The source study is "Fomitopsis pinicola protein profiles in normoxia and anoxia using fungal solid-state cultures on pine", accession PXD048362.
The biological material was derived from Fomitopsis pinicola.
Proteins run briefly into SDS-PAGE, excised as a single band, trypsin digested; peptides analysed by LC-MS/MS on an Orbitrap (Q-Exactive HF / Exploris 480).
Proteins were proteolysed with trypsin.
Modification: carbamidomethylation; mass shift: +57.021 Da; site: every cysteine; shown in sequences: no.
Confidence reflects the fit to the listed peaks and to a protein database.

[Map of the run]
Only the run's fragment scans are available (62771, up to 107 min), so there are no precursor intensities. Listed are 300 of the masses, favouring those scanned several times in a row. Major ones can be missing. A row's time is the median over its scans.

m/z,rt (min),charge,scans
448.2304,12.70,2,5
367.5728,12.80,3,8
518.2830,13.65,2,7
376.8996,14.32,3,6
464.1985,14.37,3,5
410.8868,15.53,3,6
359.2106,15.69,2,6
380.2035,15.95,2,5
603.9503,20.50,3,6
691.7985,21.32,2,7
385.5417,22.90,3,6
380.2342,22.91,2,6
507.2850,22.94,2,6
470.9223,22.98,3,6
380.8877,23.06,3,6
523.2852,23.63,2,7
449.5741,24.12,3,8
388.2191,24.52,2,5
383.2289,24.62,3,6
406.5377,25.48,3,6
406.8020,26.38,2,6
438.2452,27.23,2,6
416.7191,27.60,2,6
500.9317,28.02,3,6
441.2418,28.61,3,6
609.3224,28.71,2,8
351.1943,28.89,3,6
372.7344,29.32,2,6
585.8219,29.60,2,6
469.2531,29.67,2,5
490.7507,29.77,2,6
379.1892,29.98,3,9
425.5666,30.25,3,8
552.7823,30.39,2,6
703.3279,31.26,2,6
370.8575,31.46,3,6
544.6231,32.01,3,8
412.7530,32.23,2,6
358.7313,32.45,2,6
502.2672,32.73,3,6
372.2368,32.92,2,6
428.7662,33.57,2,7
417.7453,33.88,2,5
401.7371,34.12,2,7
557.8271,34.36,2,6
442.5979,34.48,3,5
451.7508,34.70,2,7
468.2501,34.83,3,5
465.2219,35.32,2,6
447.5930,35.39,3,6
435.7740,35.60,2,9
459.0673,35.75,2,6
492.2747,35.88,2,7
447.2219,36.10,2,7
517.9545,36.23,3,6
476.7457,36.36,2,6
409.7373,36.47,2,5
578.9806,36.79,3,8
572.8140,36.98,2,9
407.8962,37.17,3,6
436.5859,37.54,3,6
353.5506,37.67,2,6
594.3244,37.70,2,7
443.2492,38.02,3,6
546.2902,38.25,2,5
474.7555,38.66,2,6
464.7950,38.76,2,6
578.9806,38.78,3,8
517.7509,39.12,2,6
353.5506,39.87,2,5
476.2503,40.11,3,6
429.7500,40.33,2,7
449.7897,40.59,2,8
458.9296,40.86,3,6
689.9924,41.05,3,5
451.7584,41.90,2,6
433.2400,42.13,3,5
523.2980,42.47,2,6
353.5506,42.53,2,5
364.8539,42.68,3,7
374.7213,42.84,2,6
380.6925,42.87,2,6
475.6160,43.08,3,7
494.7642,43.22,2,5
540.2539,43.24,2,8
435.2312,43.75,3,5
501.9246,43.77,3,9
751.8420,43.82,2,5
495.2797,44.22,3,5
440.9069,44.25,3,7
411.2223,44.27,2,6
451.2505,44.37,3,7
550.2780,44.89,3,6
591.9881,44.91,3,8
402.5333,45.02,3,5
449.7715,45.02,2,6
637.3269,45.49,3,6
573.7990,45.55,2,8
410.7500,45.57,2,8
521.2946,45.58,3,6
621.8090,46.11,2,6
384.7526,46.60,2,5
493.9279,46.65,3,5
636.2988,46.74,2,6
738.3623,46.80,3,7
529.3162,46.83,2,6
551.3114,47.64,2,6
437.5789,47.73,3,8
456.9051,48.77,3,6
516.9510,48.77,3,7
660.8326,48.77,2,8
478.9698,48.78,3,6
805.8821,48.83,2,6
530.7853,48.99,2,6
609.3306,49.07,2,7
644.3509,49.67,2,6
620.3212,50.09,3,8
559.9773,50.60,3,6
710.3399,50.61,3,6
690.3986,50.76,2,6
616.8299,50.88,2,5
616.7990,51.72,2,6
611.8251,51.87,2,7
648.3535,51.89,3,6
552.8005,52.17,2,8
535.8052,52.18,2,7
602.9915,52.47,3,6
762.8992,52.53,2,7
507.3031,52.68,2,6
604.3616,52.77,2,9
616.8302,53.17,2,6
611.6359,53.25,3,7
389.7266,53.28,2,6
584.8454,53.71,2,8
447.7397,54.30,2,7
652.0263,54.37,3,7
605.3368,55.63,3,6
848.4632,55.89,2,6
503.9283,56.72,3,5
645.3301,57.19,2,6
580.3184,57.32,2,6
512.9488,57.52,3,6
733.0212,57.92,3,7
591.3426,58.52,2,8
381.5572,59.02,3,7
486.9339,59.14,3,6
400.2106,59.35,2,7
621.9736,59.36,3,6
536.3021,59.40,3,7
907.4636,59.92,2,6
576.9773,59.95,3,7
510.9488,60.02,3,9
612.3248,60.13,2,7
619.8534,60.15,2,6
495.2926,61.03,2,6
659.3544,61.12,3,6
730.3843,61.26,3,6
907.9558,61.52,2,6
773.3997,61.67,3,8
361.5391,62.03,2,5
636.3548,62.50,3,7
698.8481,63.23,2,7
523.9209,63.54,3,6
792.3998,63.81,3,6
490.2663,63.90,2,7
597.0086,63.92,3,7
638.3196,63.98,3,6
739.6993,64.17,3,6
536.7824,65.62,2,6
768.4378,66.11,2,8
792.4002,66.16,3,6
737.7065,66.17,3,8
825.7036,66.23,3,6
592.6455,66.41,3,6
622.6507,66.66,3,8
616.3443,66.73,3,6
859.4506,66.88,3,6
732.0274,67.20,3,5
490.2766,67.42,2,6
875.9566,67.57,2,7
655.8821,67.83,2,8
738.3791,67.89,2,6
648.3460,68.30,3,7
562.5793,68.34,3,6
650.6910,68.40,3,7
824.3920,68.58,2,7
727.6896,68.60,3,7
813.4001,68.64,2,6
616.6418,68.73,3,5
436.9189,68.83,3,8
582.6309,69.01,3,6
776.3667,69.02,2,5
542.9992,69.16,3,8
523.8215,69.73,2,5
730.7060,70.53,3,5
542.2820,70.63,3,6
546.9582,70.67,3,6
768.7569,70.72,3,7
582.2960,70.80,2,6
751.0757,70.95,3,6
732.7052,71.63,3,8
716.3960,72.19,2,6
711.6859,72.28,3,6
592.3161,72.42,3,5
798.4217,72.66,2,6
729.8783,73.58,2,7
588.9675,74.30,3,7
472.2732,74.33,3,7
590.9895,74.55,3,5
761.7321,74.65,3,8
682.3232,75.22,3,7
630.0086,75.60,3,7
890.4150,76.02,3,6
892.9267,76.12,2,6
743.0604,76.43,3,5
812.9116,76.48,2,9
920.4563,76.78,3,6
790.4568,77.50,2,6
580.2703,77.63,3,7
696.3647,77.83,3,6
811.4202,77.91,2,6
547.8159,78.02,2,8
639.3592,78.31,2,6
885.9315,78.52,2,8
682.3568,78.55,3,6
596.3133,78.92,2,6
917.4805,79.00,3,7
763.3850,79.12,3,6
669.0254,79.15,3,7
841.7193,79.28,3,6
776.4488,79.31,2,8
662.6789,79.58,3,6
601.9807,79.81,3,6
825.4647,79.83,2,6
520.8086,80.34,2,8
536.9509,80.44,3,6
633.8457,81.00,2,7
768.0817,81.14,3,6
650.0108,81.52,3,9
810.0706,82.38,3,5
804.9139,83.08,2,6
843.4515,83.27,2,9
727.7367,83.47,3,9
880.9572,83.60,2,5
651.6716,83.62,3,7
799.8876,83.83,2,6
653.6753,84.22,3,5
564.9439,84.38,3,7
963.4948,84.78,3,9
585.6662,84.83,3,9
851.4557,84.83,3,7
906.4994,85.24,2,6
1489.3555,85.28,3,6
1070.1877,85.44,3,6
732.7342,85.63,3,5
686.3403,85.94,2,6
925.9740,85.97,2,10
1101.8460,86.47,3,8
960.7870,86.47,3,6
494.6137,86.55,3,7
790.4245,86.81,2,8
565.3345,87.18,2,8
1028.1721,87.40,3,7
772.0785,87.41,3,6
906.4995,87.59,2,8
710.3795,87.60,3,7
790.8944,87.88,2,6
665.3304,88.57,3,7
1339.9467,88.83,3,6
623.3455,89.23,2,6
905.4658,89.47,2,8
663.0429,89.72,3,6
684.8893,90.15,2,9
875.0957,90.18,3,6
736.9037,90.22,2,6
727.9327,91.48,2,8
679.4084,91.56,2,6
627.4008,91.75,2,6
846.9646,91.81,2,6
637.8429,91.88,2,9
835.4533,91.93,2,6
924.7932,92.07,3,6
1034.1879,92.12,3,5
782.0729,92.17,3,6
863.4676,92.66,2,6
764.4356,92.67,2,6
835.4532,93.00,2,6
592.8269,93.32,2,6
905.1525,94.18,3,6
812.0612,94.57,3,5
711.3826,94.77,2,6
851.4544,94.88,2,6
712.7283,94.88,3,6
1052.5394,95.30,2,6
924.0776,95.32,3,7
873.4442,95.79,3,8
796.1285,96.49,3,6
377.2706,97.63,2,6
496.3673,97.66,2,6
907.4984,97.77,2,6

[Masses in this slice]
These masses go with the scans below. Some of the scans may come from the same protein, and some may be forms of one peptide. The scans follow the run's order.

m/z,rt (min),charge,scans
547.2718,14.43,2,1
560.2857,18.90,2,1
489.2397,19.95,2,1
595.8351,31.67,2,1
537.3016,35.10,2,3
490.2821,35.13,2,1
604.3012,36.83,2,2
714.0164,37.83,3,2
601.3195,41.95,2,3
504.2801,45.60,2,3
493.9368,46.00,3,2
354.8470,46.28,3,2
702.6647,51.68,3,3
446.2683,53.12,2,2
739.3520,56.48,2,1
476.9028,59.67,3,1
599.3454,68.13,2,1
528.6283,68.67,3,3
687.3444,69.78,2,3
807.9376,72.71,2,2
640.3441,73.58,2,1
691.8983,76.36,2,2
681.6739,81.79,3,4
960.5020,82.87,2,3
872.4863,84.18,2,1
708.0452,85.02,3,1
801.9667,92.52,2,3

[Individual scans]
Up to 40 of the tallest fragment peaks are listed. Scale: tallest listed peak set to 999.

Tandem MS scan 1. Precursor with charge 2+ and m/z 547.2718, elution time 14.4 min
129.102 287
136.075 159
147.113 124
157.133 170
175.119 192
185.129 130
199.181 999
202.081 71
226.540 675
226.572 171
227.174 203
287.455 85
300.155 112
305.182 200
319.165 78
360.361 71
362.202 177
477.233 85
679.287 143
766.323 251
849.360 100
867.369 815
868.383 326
Rank 1: LITSSDDGSAK
Match confidence: 0.99
Source protein: Uncharacterized protein (FOMPIDRAFT_54144, S8FCH9, Fomitopsis schrenkii)
Explained peaks: 129.10 -> y1-H2O, 147.11 -> y1, 199.18 -> a2, 227.17 -> b2, 305.18 -> y3, 362.20 -> y4, 477.23 -> y5, 679.29 -> y7, 766.32 -> y8, 849.36 -> y9-H2O, 867.37 -> y9

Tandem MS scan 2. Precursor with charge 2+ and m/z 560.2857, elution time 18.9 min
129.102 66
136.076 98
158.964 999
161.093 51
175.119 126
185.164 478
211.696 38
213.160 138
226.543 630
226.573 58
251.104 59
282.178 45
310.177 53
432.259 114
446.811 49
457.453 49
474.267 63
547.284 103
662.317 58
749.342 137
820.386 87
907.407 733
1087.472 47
Rank 1: LVSASDDGTVR
Match confidence: 0.99
Source protein: Uncharacterized protein (FOMPIDRAFT_54144, S8FCH9, Fomitopsis schrenkii)
Explained peaks: 175.12 -> y1, 185.16 -> a2, 213.16 -> b2, 282.18 -> b3-H2O, 432.26 -> y4, 547.28 -> y5, 662.32 -> y6, 749.34 -> y7, 820.39 -> y8, 907.41 -> y9

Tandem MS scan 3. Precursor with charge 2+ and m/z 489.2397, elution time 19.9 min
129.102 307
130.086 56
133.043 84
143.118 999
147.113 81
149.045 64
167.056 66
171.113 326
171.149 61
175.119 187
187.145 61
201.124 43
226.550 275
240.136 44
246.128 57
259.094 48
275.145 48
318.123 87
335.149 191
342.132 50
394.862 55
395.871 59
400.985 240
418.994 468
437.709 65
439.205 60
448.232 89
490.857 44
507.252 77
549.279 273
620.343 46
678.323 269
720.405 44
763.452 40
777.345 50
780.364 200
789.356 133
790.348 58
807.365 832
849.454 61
Rank 1: AVEETLCR
Match confidence: 0.99
Source protein: NADPH--cytochrome P450 reductase (FOMPIDRAFT_159000, S8EQ94, Fomitopsis schrenkii)
Explained peaks: 133.04 -> imm. C(cam), 143.12 -> a2, 171.11 -> b2, 175.12 -> y1, 259.09 -> int EE, 275.15 -> y4^2, 318.12 -> y2-NH3, 335.15 -> y2, 448.23 -> y3, 549.28 -> y4, 678.32 -> y5, 789.36 -> y6-H2O, 807.37 -> y6

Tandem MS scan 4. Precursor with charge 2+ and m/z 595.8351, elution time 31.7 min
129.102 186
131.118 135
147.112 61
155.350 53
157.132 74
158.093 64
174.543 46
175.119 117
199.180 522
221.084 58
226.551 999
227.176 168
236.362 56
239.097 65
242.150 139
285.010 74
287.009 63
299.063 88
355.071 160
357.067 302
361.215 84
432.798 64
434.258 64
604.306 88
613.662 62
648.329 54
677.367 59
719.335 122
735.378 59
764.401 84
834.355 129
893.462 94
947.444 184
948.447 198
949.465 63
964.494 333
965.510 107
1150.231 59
Rank 1: LIASASVDSTVK
Match confidence: 0.90
Source protein: Uncharacterized protein (FOMPIDRAFT_54144, S8FCH9, Fomitopsis schrenkii)
Explained peaks: 129.10 -> y1-H2O, 147.11 -> y1, 199.18 -> a2, 227.18 -> b2, 434.26 -> y4, 735.38 -> y7, 893.46 -> y9, 964.49 -> y10
Probable second peptide in the scan: LQLDDQDSVR [z=2] - 175.12 -> y1, 242.15 -> b2, 604.31 -> y5, 719.34 -> y6, 834.36 -> y7, 947.44 -> y8

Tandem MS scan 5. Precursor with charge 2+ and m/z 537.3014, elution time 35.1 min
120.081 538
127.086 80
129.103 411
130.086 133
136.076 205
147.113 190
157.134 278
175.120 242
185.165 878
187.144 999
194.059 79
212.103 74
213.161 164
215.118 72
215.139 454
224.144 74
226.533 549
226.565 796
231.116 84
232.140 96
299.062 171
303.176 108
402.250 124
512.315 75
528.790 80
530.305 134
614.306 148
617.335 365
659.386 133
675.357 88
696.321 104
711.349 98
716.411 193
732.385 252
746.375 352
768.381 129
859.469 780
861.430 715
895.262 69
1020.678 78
Rank 1: TILESGQIGR
Match confidence: 0.99
Source protein: NAD-binding protein (FOMPIDRAFT_73828, S8DN14, Fomitopsis schrenkii)
Explained peaks: 175.12 -> y1, 187.14 -> a2, 215.12 -> y2-NH3, 215.14 -> b2, 232.14 -> y2, 528.79 -> precursor-NH3^2, 530.31 -> y5, 617.34 -> y6, 746.38 -> y7, 859.47 -> y8

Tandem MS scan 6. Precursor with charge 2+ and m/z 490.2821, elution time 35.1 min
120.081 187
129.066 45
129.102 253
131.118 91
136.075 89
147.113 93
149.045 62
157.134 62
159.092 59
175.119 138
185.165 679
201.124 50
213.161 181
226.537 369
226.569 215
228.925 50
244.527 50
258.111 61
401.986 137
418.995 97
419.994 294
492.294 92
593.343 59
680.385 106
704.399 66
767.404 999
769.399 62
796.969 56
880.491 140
Rank 1: VLSSTFVAR
Match confidence: 0.99
Source protein: NAD-binding protein (FOMPIDRAFT_73828, S8DN14, Fomitopsis schrenkii)
Explained peaks: 120.08 -> imm. F, 175.12 -> y1, 185.17 -> a2, 201.12 -> int LS, 213.16 -> b2, 492.29 -> y4, 593.34 -> y5, 767.40 -> y7, 880.49 -> y8

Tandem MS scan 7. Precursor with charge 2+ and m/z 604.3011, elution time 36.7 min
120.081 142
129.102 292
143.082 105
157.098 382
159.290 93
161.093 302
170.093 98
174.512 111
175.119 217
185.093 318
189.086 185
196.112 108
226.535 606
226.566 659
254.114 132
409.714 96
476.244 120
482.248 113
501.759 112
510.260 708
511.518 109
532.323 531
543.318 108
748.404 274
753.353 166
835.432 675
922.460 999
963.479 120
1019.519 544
Rank 1: TSPSSSEPFLR
Match confidence: 0.99
Source protein: Phosphoglycerate mutase-like protein (FOMPIDRAFT_55544, S8EAL3, Fomitopsis schrenkii)
Explained peaks: 120.08 -> imm. F, 157.10 -> int SP-CO, 161.09 -> a2, 175.12 -> y1, 185.09 -> int SP, 189.09 -> b2, 510.26 -> y9^2, 532.32 -> y4, 748.40 -> y6, 835.43 -> y7, 922.46 -> y8, 1019.52 -> y9

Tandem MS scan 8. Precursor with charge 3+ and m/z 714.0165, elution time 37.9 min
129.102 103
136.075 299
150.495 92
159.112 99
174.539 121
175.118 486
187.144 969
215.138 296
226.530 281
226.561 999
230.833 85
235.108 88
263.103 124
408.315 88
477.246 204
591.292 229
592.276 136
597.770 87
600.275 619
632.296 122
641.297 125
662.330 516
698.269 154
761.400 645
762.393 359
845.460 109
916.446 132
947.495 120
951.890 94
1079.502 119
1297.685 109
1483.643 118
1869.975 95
Rank 1: TLNTNKDEYNSVVANGCLK
Match confidence: 0.90
Source protein: NADPH--cytochrome P450 reductase (FOMPIDRAFT_159000, S8EQ94, Fomitopsis schrenkii)
Explained peaks: 129.10 -> y1-H2O, 136.08 -> imm. Y, 187.14 -> a2, 215.14 -> b2, 477.25 -> y4, 591.29 -> y5, 662.33 -> y6, 761.40 -> y7, 916.45 -> b8, 947.50 -> y9, 1079.50 -> b9

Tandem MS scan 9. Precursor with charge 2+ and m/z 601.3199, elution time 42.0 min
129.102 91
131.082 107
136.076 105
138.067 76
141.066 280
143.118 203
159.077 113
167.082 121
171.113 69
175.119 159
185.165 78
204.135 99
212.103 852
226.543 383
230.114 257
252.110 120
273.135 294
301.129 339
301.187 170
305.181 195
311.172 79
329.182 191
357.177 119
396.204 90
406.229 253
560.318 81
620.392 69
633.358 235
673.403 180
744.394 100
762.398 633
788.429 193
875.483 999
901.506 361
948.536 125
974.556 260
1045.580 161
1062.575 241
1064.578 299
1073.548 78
Rank 1: HYLDISAVAGR
Match confidence: 0.50
Other candidates: HYIDISAVAGR, 0.50
The sequence fits with Ile and with Leu.
Source protein: NADPH--cytochrome P450 reductase (FOMPIDRAFT_159000, S8EQ94, Fomitopsis schrenkii)
Explained peaks for the first candidate: 136.08 -> imm. Y, 175.12 -> y1, 273.14 -> a2, 301.13 -> b2, 329.18 -> int SAVA, 396.20 -> b3-H2O, 560.32 -> y6, 673.40 -> y7, 788.43 -> y8, 901.51 -> y9, 1064.58 -> y10

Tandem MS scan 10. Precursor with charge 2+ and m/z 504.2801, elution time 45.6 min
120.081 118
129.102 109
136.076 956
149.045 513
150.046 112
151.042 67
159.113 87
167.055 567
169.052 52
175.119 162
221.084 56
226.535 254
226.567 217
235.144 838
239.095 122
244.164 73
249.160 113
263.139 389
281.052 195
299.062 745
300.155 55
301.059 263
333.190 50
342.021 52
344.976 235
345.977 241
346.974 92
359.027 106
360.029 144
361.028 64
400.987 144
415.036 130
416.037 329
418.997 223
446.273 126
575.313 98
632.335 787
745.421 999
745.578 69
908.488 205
Rank 1: VYLGELSAR
Match confidence: 0.99
Source protein: NADPH--cytochrome P450 reductase (FOMPIDRAFT_159000, S8EQ94, Fomitopsis schrenkii)
Explained peaks: 136.08 -> imm. Y, 175.12 -> y1, 235.14 -> a2, 263.14 -> b2, 300.16 -> int LGE, 333.19 -> y3, 446.27 -> y4, 575.31 -> y5, 632.34 -> y6, 745.42 -> y7, 908.49 -> y8

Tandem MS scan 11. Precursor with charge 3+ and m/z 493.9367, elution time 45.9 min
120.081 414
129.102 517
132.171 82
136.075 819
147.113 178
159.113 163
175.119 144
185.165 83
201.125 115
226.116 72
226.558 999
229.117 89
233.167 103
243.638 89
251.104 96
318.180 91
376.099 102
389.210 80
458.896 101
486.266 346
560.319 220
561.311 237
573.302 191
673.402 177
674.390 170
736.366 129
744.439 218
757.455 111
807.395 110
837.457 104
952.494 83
Rank 1: KGGVFALAYSPAGNK
Match confidence: 0.99
Source protein: Uncharacterized protein (FOMPIDRAFT_54144, S8FCH9, Fomitopsis schrenkii)
Explained peaks: 120.08 -> imm. F, 129.10 -> y1-H2O, 136.08 -> imm. Y, 147.11 -> y1, 226.12 -> b3-NH3, 243.64 -> y5^2, 251.10 -> int YS, 318.18 -> y3, 389.21 -> y4, 486.27 -> y5, 560.32 -> b6, 573.30 -> y6, 673.40 -> b7, 736.37 -> y7, 744.44 -> b8, 807.40 -> y8

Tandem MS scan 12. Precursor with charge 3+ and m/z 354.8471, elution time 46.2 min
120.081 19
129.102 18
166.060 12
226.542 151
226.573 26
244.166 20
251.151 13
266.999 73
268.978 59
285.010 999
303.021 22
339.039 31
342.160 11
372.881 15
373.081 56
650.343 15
Rank 1: unassigned

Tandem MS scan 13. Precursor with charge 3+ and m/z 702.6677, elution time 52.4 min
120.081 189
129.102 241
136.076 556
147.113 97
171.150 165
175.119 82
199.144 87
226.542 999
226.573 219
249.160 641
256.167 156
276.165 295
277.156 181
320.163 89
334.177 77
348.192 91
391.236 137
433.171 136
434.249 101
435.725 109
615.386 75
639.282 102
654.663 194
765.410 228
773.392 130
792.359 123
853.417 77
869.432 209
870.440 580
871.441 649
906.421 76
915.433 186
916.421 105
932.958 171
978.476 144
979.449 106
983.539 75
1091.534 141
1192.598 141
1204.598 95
Rank 1: YIAAGGEDHTISVWNTDTR
Match confidence: 0.90
Source protein: Uncharacterized protein (FOMPIDRAFT_54144, S8FCH9, Fomitopsis schrenkii)
Explained peaks: 136.08 -> imm. Y, 175.12 -> y1, 249.16 -> a2, 256.17 -> int IAA, 276.17 -> y2, 277.16 -> b2, 348.19 -> b3, 792.36 -> y6, 906.42 -> y17-H2O^2, 915.43 -> y17^2, 978.48 -> y8, 1091.53 -> y9, 1192.60 -> y10

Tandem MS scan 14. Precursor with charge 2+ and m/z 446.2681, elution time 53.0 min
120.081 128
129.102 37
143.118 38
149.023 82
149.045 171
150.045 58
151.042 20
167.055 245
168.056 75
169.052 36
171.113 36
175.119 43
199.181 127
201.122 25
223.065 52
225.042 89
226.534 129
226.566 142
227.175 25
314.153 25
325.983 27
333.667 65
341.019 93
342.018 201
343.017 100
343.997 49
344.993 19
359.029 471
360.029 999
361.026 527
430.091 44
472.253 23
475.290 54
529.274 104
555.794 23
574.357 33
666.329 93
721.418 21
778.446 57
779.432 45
Rank 1: LGFVGLSAK
Match confidence: 0.90
Source protein: NAD-binding protein (FOMPIDRAFT_73828, S8DN14, Fomitopsis schrenkii)
Explained peaks: 120.08 -> imm. F, 129.10 -> y1-H2O, 143.12 -> a2, 171.11 -> b2, 201.12 -> y2-NH3, 475.29 -> y5, 574.36 -> y6, 721.42 -> y7, 778.45 -> y8

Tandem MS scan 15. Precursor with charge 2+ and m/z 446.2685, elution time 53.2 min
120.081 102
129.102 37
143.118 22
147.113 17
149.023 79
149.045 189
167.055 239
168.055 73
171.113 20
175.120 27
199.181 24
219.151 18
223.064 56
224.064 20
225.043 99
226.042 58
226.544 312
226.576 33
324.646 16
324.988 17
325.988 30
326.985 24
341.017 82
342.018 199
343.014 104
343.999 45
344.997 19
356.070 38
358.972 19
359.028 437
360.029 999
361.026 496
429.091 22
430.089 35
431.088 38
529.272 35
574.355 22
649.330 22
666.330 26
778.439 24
The same precursor as scan 14 and at about the same time. Recurring here: scan 14's b2, y6 and y8.
Rank 1: LGFVGLSAK
Match confidence: 0.90
Source protein: NAD-binding protein (FOMPIDRAFT_73828, S8DN14, Fomitopsis schrenkii)
Explained peaks: 120.08 -> imm. F, 129.10 -> y1-H2O, 143.12 -> a2, 147.11 -> y1, 171.11 -> b2, 574.36 -> y6, 778.44 -> y8

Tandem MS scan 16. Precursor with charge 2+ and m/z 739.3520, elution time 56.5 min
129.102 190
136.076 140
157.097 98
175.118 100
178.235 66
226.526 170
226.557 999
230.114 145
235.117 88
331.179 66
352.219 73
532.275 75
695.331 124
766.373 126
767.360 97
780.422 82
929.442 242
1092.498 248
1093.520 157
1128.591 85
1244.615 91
Rank 1: GVTQYYAYVEER
Match confidence: 0.99
Source protein: RNA helicase (FOMPIDRAFT_101552, S8DPP3, Fomitopsis schrenkii)
Explained peaks: 129.10 -> a2, 136.08 -> imm. Y, 157.10 -> b2, 175.12 -> y1, 532.28 -> y4, 695.33 -> y5, 766.37 -> y6, 929.44 -> y7, 1092.50 -> y8

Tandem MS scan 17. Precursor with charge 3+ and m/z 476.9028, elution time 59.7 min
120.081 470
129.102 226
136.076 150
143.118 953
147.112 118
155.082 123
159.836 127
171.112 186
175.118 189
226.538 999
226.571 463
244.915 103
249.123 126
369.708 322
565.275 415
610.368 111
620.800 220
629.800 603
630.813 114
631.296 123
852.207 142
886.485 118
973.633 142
Rank 1: GIEFEDMYLRR
Match confidence: 0.90
Source protein: RNA helicase (FOMPIDRAFT_101552, S8DPP3, Fomitopsis schrenkii)
Explained peaks: 120.08 -> imm. F, 136.08 -> imm. Y, 143.12 -> a2, 171.11 -> b2, 175.12 -> y1, 369.71 -> y5^2, 565.28 -> y8^2, 629.80 -> y9^2

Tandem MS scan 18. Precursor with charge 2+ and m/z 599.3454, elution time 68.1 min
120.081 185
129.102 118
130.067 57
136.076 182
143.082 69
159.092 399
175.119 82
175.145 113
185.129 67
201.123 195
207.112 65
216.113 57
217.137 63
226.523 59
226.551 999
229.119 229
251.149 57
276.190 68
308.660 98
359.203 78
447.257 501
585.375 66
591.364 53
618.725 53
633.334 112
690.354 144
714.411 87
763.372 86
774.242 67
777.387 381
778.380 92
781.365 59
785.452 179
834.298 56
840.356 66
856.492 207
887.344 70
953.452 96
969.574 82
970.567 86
Rank 1: EVIAAELLSPR
Match confidence: 0.99
Source protein: E3 ubiquitin-protein ligase (FOMPIDRAFT_1124145, S8E3C4, Fomitopsis schrenkii)
Explained peaks: 175.12 -> y1, 201.12 -> a2, 229.12 -> b2, 359.20 -> y3, 585.38 -> y5, 714.41 -> y6, 785.45 -> y7, 856.49 -> y8, 969.57 -> y9

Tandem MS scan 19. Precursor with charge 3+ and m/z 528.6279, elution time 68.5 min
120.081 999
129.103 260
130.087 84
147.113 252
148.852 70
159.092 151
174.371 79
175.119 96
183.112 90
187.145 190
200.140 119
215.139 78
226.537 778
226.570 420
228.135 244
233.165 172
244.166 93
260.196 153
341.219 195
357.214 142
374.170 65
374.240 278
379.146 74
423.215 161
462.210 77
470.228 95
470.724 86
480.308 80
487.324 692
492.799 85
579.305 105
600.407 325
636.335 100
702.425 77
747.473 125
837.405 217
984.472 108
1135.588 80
Rank 1: WVHGVGSNFILNLK
Match confidence: 0.99
Source protein: NADPH--cytochrome P450 reductase (FOMPIDRAFT_159000, S8EQ94, Fomitopsis schrenkii)
Explained peaks: 120.08 -> imm. F, 129.10 -> y1-H2O, 130.09 -> y1-NH3, 147.11 -> y1, 159.09 -> imm. W, 200.14 -> int LN-CO, 228.14 -> int LN, 244.17 -> y4^2, 260.20 -> y2, 341.22 -> int ILN, 357.21 -> y3-NH3, 374.24 -> y3, 423.22 -> b3, 487.32 -> y4, 579.31 -> b5, 600.41 -> y5, 747.47 -> y6, 837.41 -> b8, 984.47 -> b9

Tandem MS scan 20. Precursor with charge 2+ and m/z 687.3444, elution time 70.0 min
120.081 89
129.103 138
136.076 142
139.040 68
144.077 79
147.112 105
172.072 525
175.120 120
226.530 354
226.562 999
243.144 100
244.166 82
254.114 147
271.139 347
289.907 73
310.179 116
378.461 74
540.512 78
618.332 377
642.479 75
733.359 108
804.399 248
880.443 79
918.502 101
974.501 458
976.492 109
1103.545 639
Rank 1: NGVEGLADWGSIR
Match confidence: 0.99
Source protein: NADPH--cytochrome P450 reductase (FOMPIDRAFT_159000, S8EQ94, Fomitopsis schrenkii)
Explained peaks: 144.08 -> a2, 172.07 -> b2, 175.12 -> y1, 243.14 -> a3, 254.11 -> b3-NH3, 271.14 -> b3, 618.33 -> y5, 733.36 -> y6, 804.40 -> y7, 974.50 -> y9, 1103.55 -> y10

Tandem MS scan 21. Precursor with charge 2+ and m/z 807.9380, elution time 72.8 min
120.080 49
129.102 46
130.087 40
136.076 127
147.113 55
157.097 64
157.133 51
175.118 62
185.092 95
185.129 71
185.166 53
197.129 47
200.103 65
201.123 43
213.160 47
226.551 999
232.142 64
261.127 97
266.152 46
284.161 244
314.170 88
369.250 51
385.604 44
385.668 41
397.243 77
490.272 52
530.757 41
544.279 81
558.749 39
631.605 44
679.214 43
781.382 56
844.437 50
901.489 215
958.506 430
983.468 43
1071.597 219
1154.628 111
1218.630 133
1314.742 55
Rank 1: SPVIM(ox)IGPGTGVAPFR
Match confidence: 0.99
Source protein: NADPH--cytochrome P450 reductase (FOMPIDRAFT_159000, S8EQ94, Fomitopsis schrenkii)
Explained peaks: 120.08 -> imm. F, 157.10 -> a2, 175.12 -> y1, 185.09 -> b2, 185.17 -> int VI-CO, 197.13 -> int PV, 213.16 -> int VI, 261.13 -> int IM(ox), 266.15 -> b3-H2O, 284.16 -> b3, 369.25 -> a4, 397.24 -> b4, 490.27 -> y4, 544.28 -> b5, 901.49 -> y9, 958.51 -> y10, 1071.60 -> y11, 1154.63 -> y12-CH4SO, 1218.63 -> y12

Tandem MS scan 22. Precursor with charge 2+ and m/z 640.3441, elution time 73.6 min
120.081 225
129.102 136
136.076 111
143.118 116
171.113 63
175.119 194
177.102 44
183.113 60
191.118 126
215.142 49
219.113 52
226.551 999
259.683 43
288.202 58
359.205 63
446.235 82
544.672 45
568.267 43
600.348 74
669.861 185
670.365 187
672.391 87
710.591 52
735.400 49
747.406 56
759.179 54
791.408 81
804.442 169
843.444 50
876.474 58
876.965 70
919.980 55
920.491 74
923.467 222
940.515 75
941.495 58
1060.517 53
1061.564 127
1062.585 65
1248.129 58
Rank 1: AFGSLGFLQPSR
Match confidence: 0.99
Source protein: E3 ubiquitin-protein ligase (FOMPIDRAFT_1124145, S8E3C4, Fomitopsis schrenkii)
Explained peaks: 120.08 -> imm. F, 175.12 -> y1, 191.12 -> a2, 219.11 -> b2, 359.21 -> y3, 600.35 -> y5, 747.41 -> y6, 804.44 -> y7, 1061.56 -> y10

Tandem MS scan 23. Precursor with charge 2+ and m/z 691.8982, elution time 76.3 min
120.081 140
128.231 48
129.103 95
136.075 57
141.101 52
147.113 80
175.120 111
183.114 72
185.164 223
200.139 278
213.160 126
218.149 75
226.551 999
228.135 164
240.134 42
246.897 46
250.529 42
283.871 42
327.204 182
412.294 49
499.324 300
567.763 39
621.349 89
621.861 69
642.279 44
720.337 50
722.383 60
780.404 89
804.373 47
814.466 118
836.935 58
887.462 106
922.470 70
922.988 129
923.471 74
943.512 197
Rank 1: VINIESLDPALAK
Match confidence: 0.99
Source protein: NADPH--cytochrome P450 reductase (FOMPIDRAFT_159000, S8EQ94, Fomitopsis schrenkii)
Explained peaks: 129.10 -> y1-H2O, 147.11 -> y1, 185.16 -> a2, 200.14 -> y2-H2O, 213.16 -> b2, 218.15 -> y2, 327.20 -> b3, 499.32 -> y5, 814.47 -> y8, 943.51 -> y9

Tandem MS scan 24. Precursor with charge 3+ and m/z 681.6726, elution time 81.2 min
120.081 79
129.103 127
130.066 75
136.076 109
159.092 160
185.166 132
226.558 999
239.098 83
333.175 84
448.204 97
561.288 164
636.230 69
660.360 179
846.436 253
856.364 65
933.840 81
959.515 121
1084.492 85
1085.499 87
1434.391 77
Rank 1: GGEDGGKADSPLLWVIDGEK
Match confidence: 0.90
Source protein: NAD-binding protein (FOMPIDRAFT_73828, S8DN14, Fomitopsis schrenkii)
Explained peaks: 129.10 -> y1-H2O, 130.07 -> y2-NH3^2, 159.09 -> imm. W, 333.18 -> y3, 448.20 -> y4, 561.29 -> y5, 660.36 -> y6, 846.44 -> y7, 959.52 -> y8, 1084.49 -> b12, 1085.50 -> b12 13C

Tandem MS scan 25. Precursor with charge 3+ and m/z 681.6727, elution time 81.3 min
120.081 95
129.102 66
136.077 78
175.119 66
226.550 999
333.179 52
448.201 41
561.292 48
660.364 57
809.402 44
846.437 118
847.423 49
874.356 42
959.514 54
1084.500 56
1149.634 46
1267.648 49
The same precursor as scan 24 and at about the same time. The peaks in common include that scan's b12, y3, y4, y5, y6, y7 and y8.
Rank 1: GGEDGGKADSPLLWVIDGEK
Match confidence: 0.90
Source protein: NAD-binding protein (FOMPIDRAFT_73828, S8DN14, Fomitopsis schrenkii)
Explained peaks: 129.10 -> y1-H2O, 333.18 -> y3, 448.20 -> y4, 561.29 -> y5, 660.36 -> y6, 846.44 -> y7, 847.42 -> b17-NH3^2, 874.36 -> b10, 959.51 -> y8, 1084.50 -> b12

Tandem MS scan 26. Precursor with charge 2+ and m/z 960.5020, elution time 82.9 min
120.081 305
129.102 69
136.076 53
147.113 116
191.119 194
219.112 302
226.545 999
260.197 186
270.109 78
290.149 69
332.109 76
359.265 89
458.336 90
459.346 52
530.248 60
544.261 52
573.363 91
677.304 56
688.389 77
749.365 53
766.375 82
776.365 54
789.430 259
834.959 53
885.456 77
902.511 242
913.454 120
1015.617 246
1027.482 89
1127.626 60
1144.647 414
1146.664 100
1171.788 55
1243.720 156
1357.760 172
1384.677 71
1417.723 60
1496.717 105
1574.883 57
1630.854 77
Rank 1: FAAGSENVELLTDDVVLK
Match confidence: 0.99
Source protein: NADPH--cytochrome P450 reductase (FOMPIDRAFT_159000, S8EQ94, Fomitopsis schrenkii)
Explained peaks: 120.08 -> imm. F, 129.10 -> y1-H2O, 147.11 -> y1, 191.12 -> a2, 219.11 -> b2, 260.20 -> y2, 290.15 -> b3, 332.11 -> int TDD, 359.27 -> y3, 458.34 -> y4, 573.36 -> y5, 688.39 -> y6, 776.37 -> b8, 789.43 -> y7, 902.51 -> y8, 1015.62 -> y9, 1127.63 -> y10-NH3, 1144.65 -> y10, 1243.72 -> y11, 1357.76 -> y12, 1630.85 -> y15

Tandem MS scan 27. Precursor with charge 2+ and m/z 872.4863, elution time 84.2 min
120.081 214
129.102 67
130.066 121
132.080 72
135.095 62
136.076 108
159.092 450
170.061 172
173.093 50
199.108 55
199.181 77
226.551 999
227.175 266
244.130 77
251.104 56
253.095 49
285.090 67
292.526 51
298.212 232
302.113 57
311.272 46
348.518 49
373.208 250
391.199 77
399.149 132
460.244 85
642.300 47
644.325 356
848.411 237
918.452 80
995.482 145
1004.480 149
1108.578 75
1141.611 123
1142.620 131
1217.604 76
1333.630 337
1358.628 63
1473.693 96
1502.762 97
Rank 1: TAAFVIPSLQQIDVNK
Match confidence: 0.90
Source protein: RNA helicase (FOMPIDRAFT_101552, S8DPP3, Fomitopsis schrenkii)
Explained peaks: 120.08 -> imm. F, 129.10 -> y1-H2O, 173.09 -> b2, 244.13 -> b3, 391.20 -> b4, 1141.61 -> y10, 1142.62 -> y10 13C

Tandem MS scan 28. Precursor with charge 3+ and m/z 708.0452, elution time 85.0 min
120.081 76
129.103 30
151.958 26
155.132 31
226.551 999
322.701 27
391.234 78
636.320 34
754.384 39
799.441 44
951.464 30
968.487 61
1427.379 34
Rank 1: IIHPPSPGIEIDVDTFPFK
Match confidence: 0.60
Source protein: E3 ubiquitin-protein ligase (FOMPIDRAFT_1124145, S8E3C4, Fomitopsis schrenkii), if the peptide is right
Explained peaks: 120.08 -> imm. F, 129.10 -> y1-H2O, 391.23 -> y3, 754.38 -> y6, 799.44 -> b8, 951.46 -> y8-NH3, 968.49 -> y8

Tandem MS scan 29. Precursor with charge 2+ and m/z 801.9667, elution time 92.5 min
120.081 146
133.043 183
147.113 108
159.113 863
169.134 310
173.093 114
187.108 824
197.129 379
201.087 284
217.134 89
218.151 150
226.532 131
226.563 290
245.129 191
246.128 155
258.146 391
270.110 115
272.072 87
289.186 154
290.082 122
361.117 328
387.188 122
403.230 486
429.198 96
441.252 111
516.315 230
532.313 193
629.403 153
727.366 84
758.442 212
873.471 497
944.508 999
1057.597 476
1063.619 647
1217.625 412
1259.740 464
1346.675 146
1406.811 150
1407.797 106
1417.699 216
Rank 1: VPFPVPTTYITVLR
Match confidence: 0.90
Source protein: NADPH--cytochrome P450 reductase (FOMPIDRAFT_159000, S8EQ94, Fomitopsis schrenkii)
Explained peaks: 120.08 -> imm. F, 169.13 -> a2, 197.13 -> b2, 441.25 -> b4, 532.31 -> y9^2, 1063.62 -> y9, 1259.74 -> y11, 1406.81 -> y12
Probable second peptide in the scan: SVAECLADELINAAK [z=2] - 147.11 -> y1, 187.11 -> b2, 218.15 -> y2, 258.15 -> b3, 289.19 -> y3, 387.19 -> b4, 403.23 -> y4, 516.32 -> y5, 629.40 -> y6, 758.44 -> y7, 873.47 -> y8, 944.51 -> y9, 1057.60 -> y10, 1217.63 -> y11, 1346.68 -> y12, 1417.70 -> y13

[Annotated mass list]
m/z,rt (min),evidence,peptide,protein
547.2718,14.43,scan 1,LITSSDDGSAK,Uncharacterized protein (S8FCH9)
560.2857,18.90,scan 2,LVSASDDGTVR,Uncharacterized protein (S8FCH9)
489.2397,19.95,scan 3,AVEETLCR,NADPH--cytochrome P450 reductase (S8EQ94)
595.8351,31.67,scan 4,LIASASVDSTVK,Uncharacterized protein (S8FCH9)
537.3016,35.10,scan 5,TILESGQIGR,NAD-binding protein (S8DN14)
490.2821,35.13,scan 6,VLSSTFVAR,NAD-binding protein (S8DN14)
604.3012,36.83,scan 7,TSPSSSEPFLR,Phosphoglycerate mutase-like protein (S8EAL3)
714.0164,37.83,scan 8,TLNTNKDEYNSVVANGCLK,NADPH--cytochrome P450 reductase (S8EQ94)
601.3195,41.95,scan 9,HYLDISAVAGR (I or L uncertain),NADPH--cytochrome P450 reductase (S8EQ94)
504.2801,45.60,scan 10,VYLGELSAR,NADPH--cytochrome P450 reductase (S8EQ94)
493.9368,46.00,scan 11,KGGVFALAYSPAGNK,Uncharacterized protein (S8FCH9)
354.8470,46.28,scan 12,not assigned,-
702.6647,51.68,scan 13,YIAAGGEDHTISVWNTDTR,Uncharacterized protein (S8FCH9)
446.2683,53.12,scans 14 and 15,LGFVGLSAK,NAD-binding protein (S8DN14)
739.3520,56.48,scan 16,GVTQYYAYVEER,RNA helicase (S8DPP3)
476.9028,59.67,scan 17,GIEFEDMYLRR,RNA helicase (S8DPP3)
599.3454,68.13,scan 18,EVIAAELLSPR,E3 ubiquitin-protein ligase (S8E3C4)
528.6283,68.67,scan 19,WVHGVGSNFILNLK,NADPH--cytochrome P450 reductase (S8EQ94)
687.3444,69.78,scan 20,NGVEGLADWGSIR,NADPH--cytochrome P450 reductase (S8EQ94)
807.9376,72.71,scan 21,SPVIM(ox)IGPGTGVAPFR,NADPH--cytochrome P450 reductase (S8EQ94)
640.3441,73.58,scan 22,AFGSLGFLQPSR,E3 ubiquitin-protein ligase (S8E3C4)
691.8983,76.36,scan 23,VINIESLDPALAK,NADPH--cytochrome P450 reductase (S8EQ94)
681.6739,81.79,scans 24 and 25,GGEDGGKADSPLLWVIDGEK,NAD-binding protein (S8DN14)
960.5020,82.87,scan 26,FAAGSENVELLTDDVVLK,NADPH--cytochrome P450 reductase (S8EQ94)
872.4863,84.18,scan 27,TAAFVIPSLQQIDVNK,RNA helicase (S8DPP3)
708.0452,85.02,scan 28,IIHPPSPGIEIDVDTFPFK (uncertain),"E3 ubiquitin-protein ligase (S8E3C4), if the peptide is right"
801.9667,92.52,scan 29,VPFPVPTTYITVLR,NADPH--cytochrome P450 reductase (S8EQ94)

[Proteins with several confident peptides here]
- Scans 1, 2, 4, 11 and 13: 5 peptides of Uncharacterized protein (FOMPIDRAFT_54144, S8FCH9, Fomitopsis schrenkii). These scans cover residues 255-269, 353-364, 438-448, 521-539 and 564-574 of its 591 residues.
- Scans 3, 8, 9, 10, 19, 20, 21, 23, 26 and 29: 10 peptides of NADPH--cytochrome P450 reductase (FOMPIDRAFT_159000, S8EQ94, Fomitopsis schrenkii). These scans cover residues 246-254, 335-372, 393-411, 489-520, 565-580, 597-609 and 692-699 of its 732 residues.
- Scans 5, 6, 14, 15, 24 and 25: 4 peptides of NAD-binding protein (FOMPIDRAFT_73828, S8DN14, Fomitopsis schrenkii). These scans cover residues 5-13, 147-165 and 267-286 of its 368 residues.
- Scans 16, 17 and 27: 3 peptides of RNA helicase (FOMPIDRAFT_101552, S8DPP3, Fomitopsis schrenkii). These scans cover residues 38-48, 90-105 and 250-261 of its 490 residues.
- Scans 18 and 22: 2 peptides of E3 ubiquitin-protein ligase (FOMPIDRAFT_1124145, S8E3C4, Fomitopsis schrenkii). These scans cover residues 378-388 and 1151-1162 of its 1821 residues. Scan 28 may belong here too.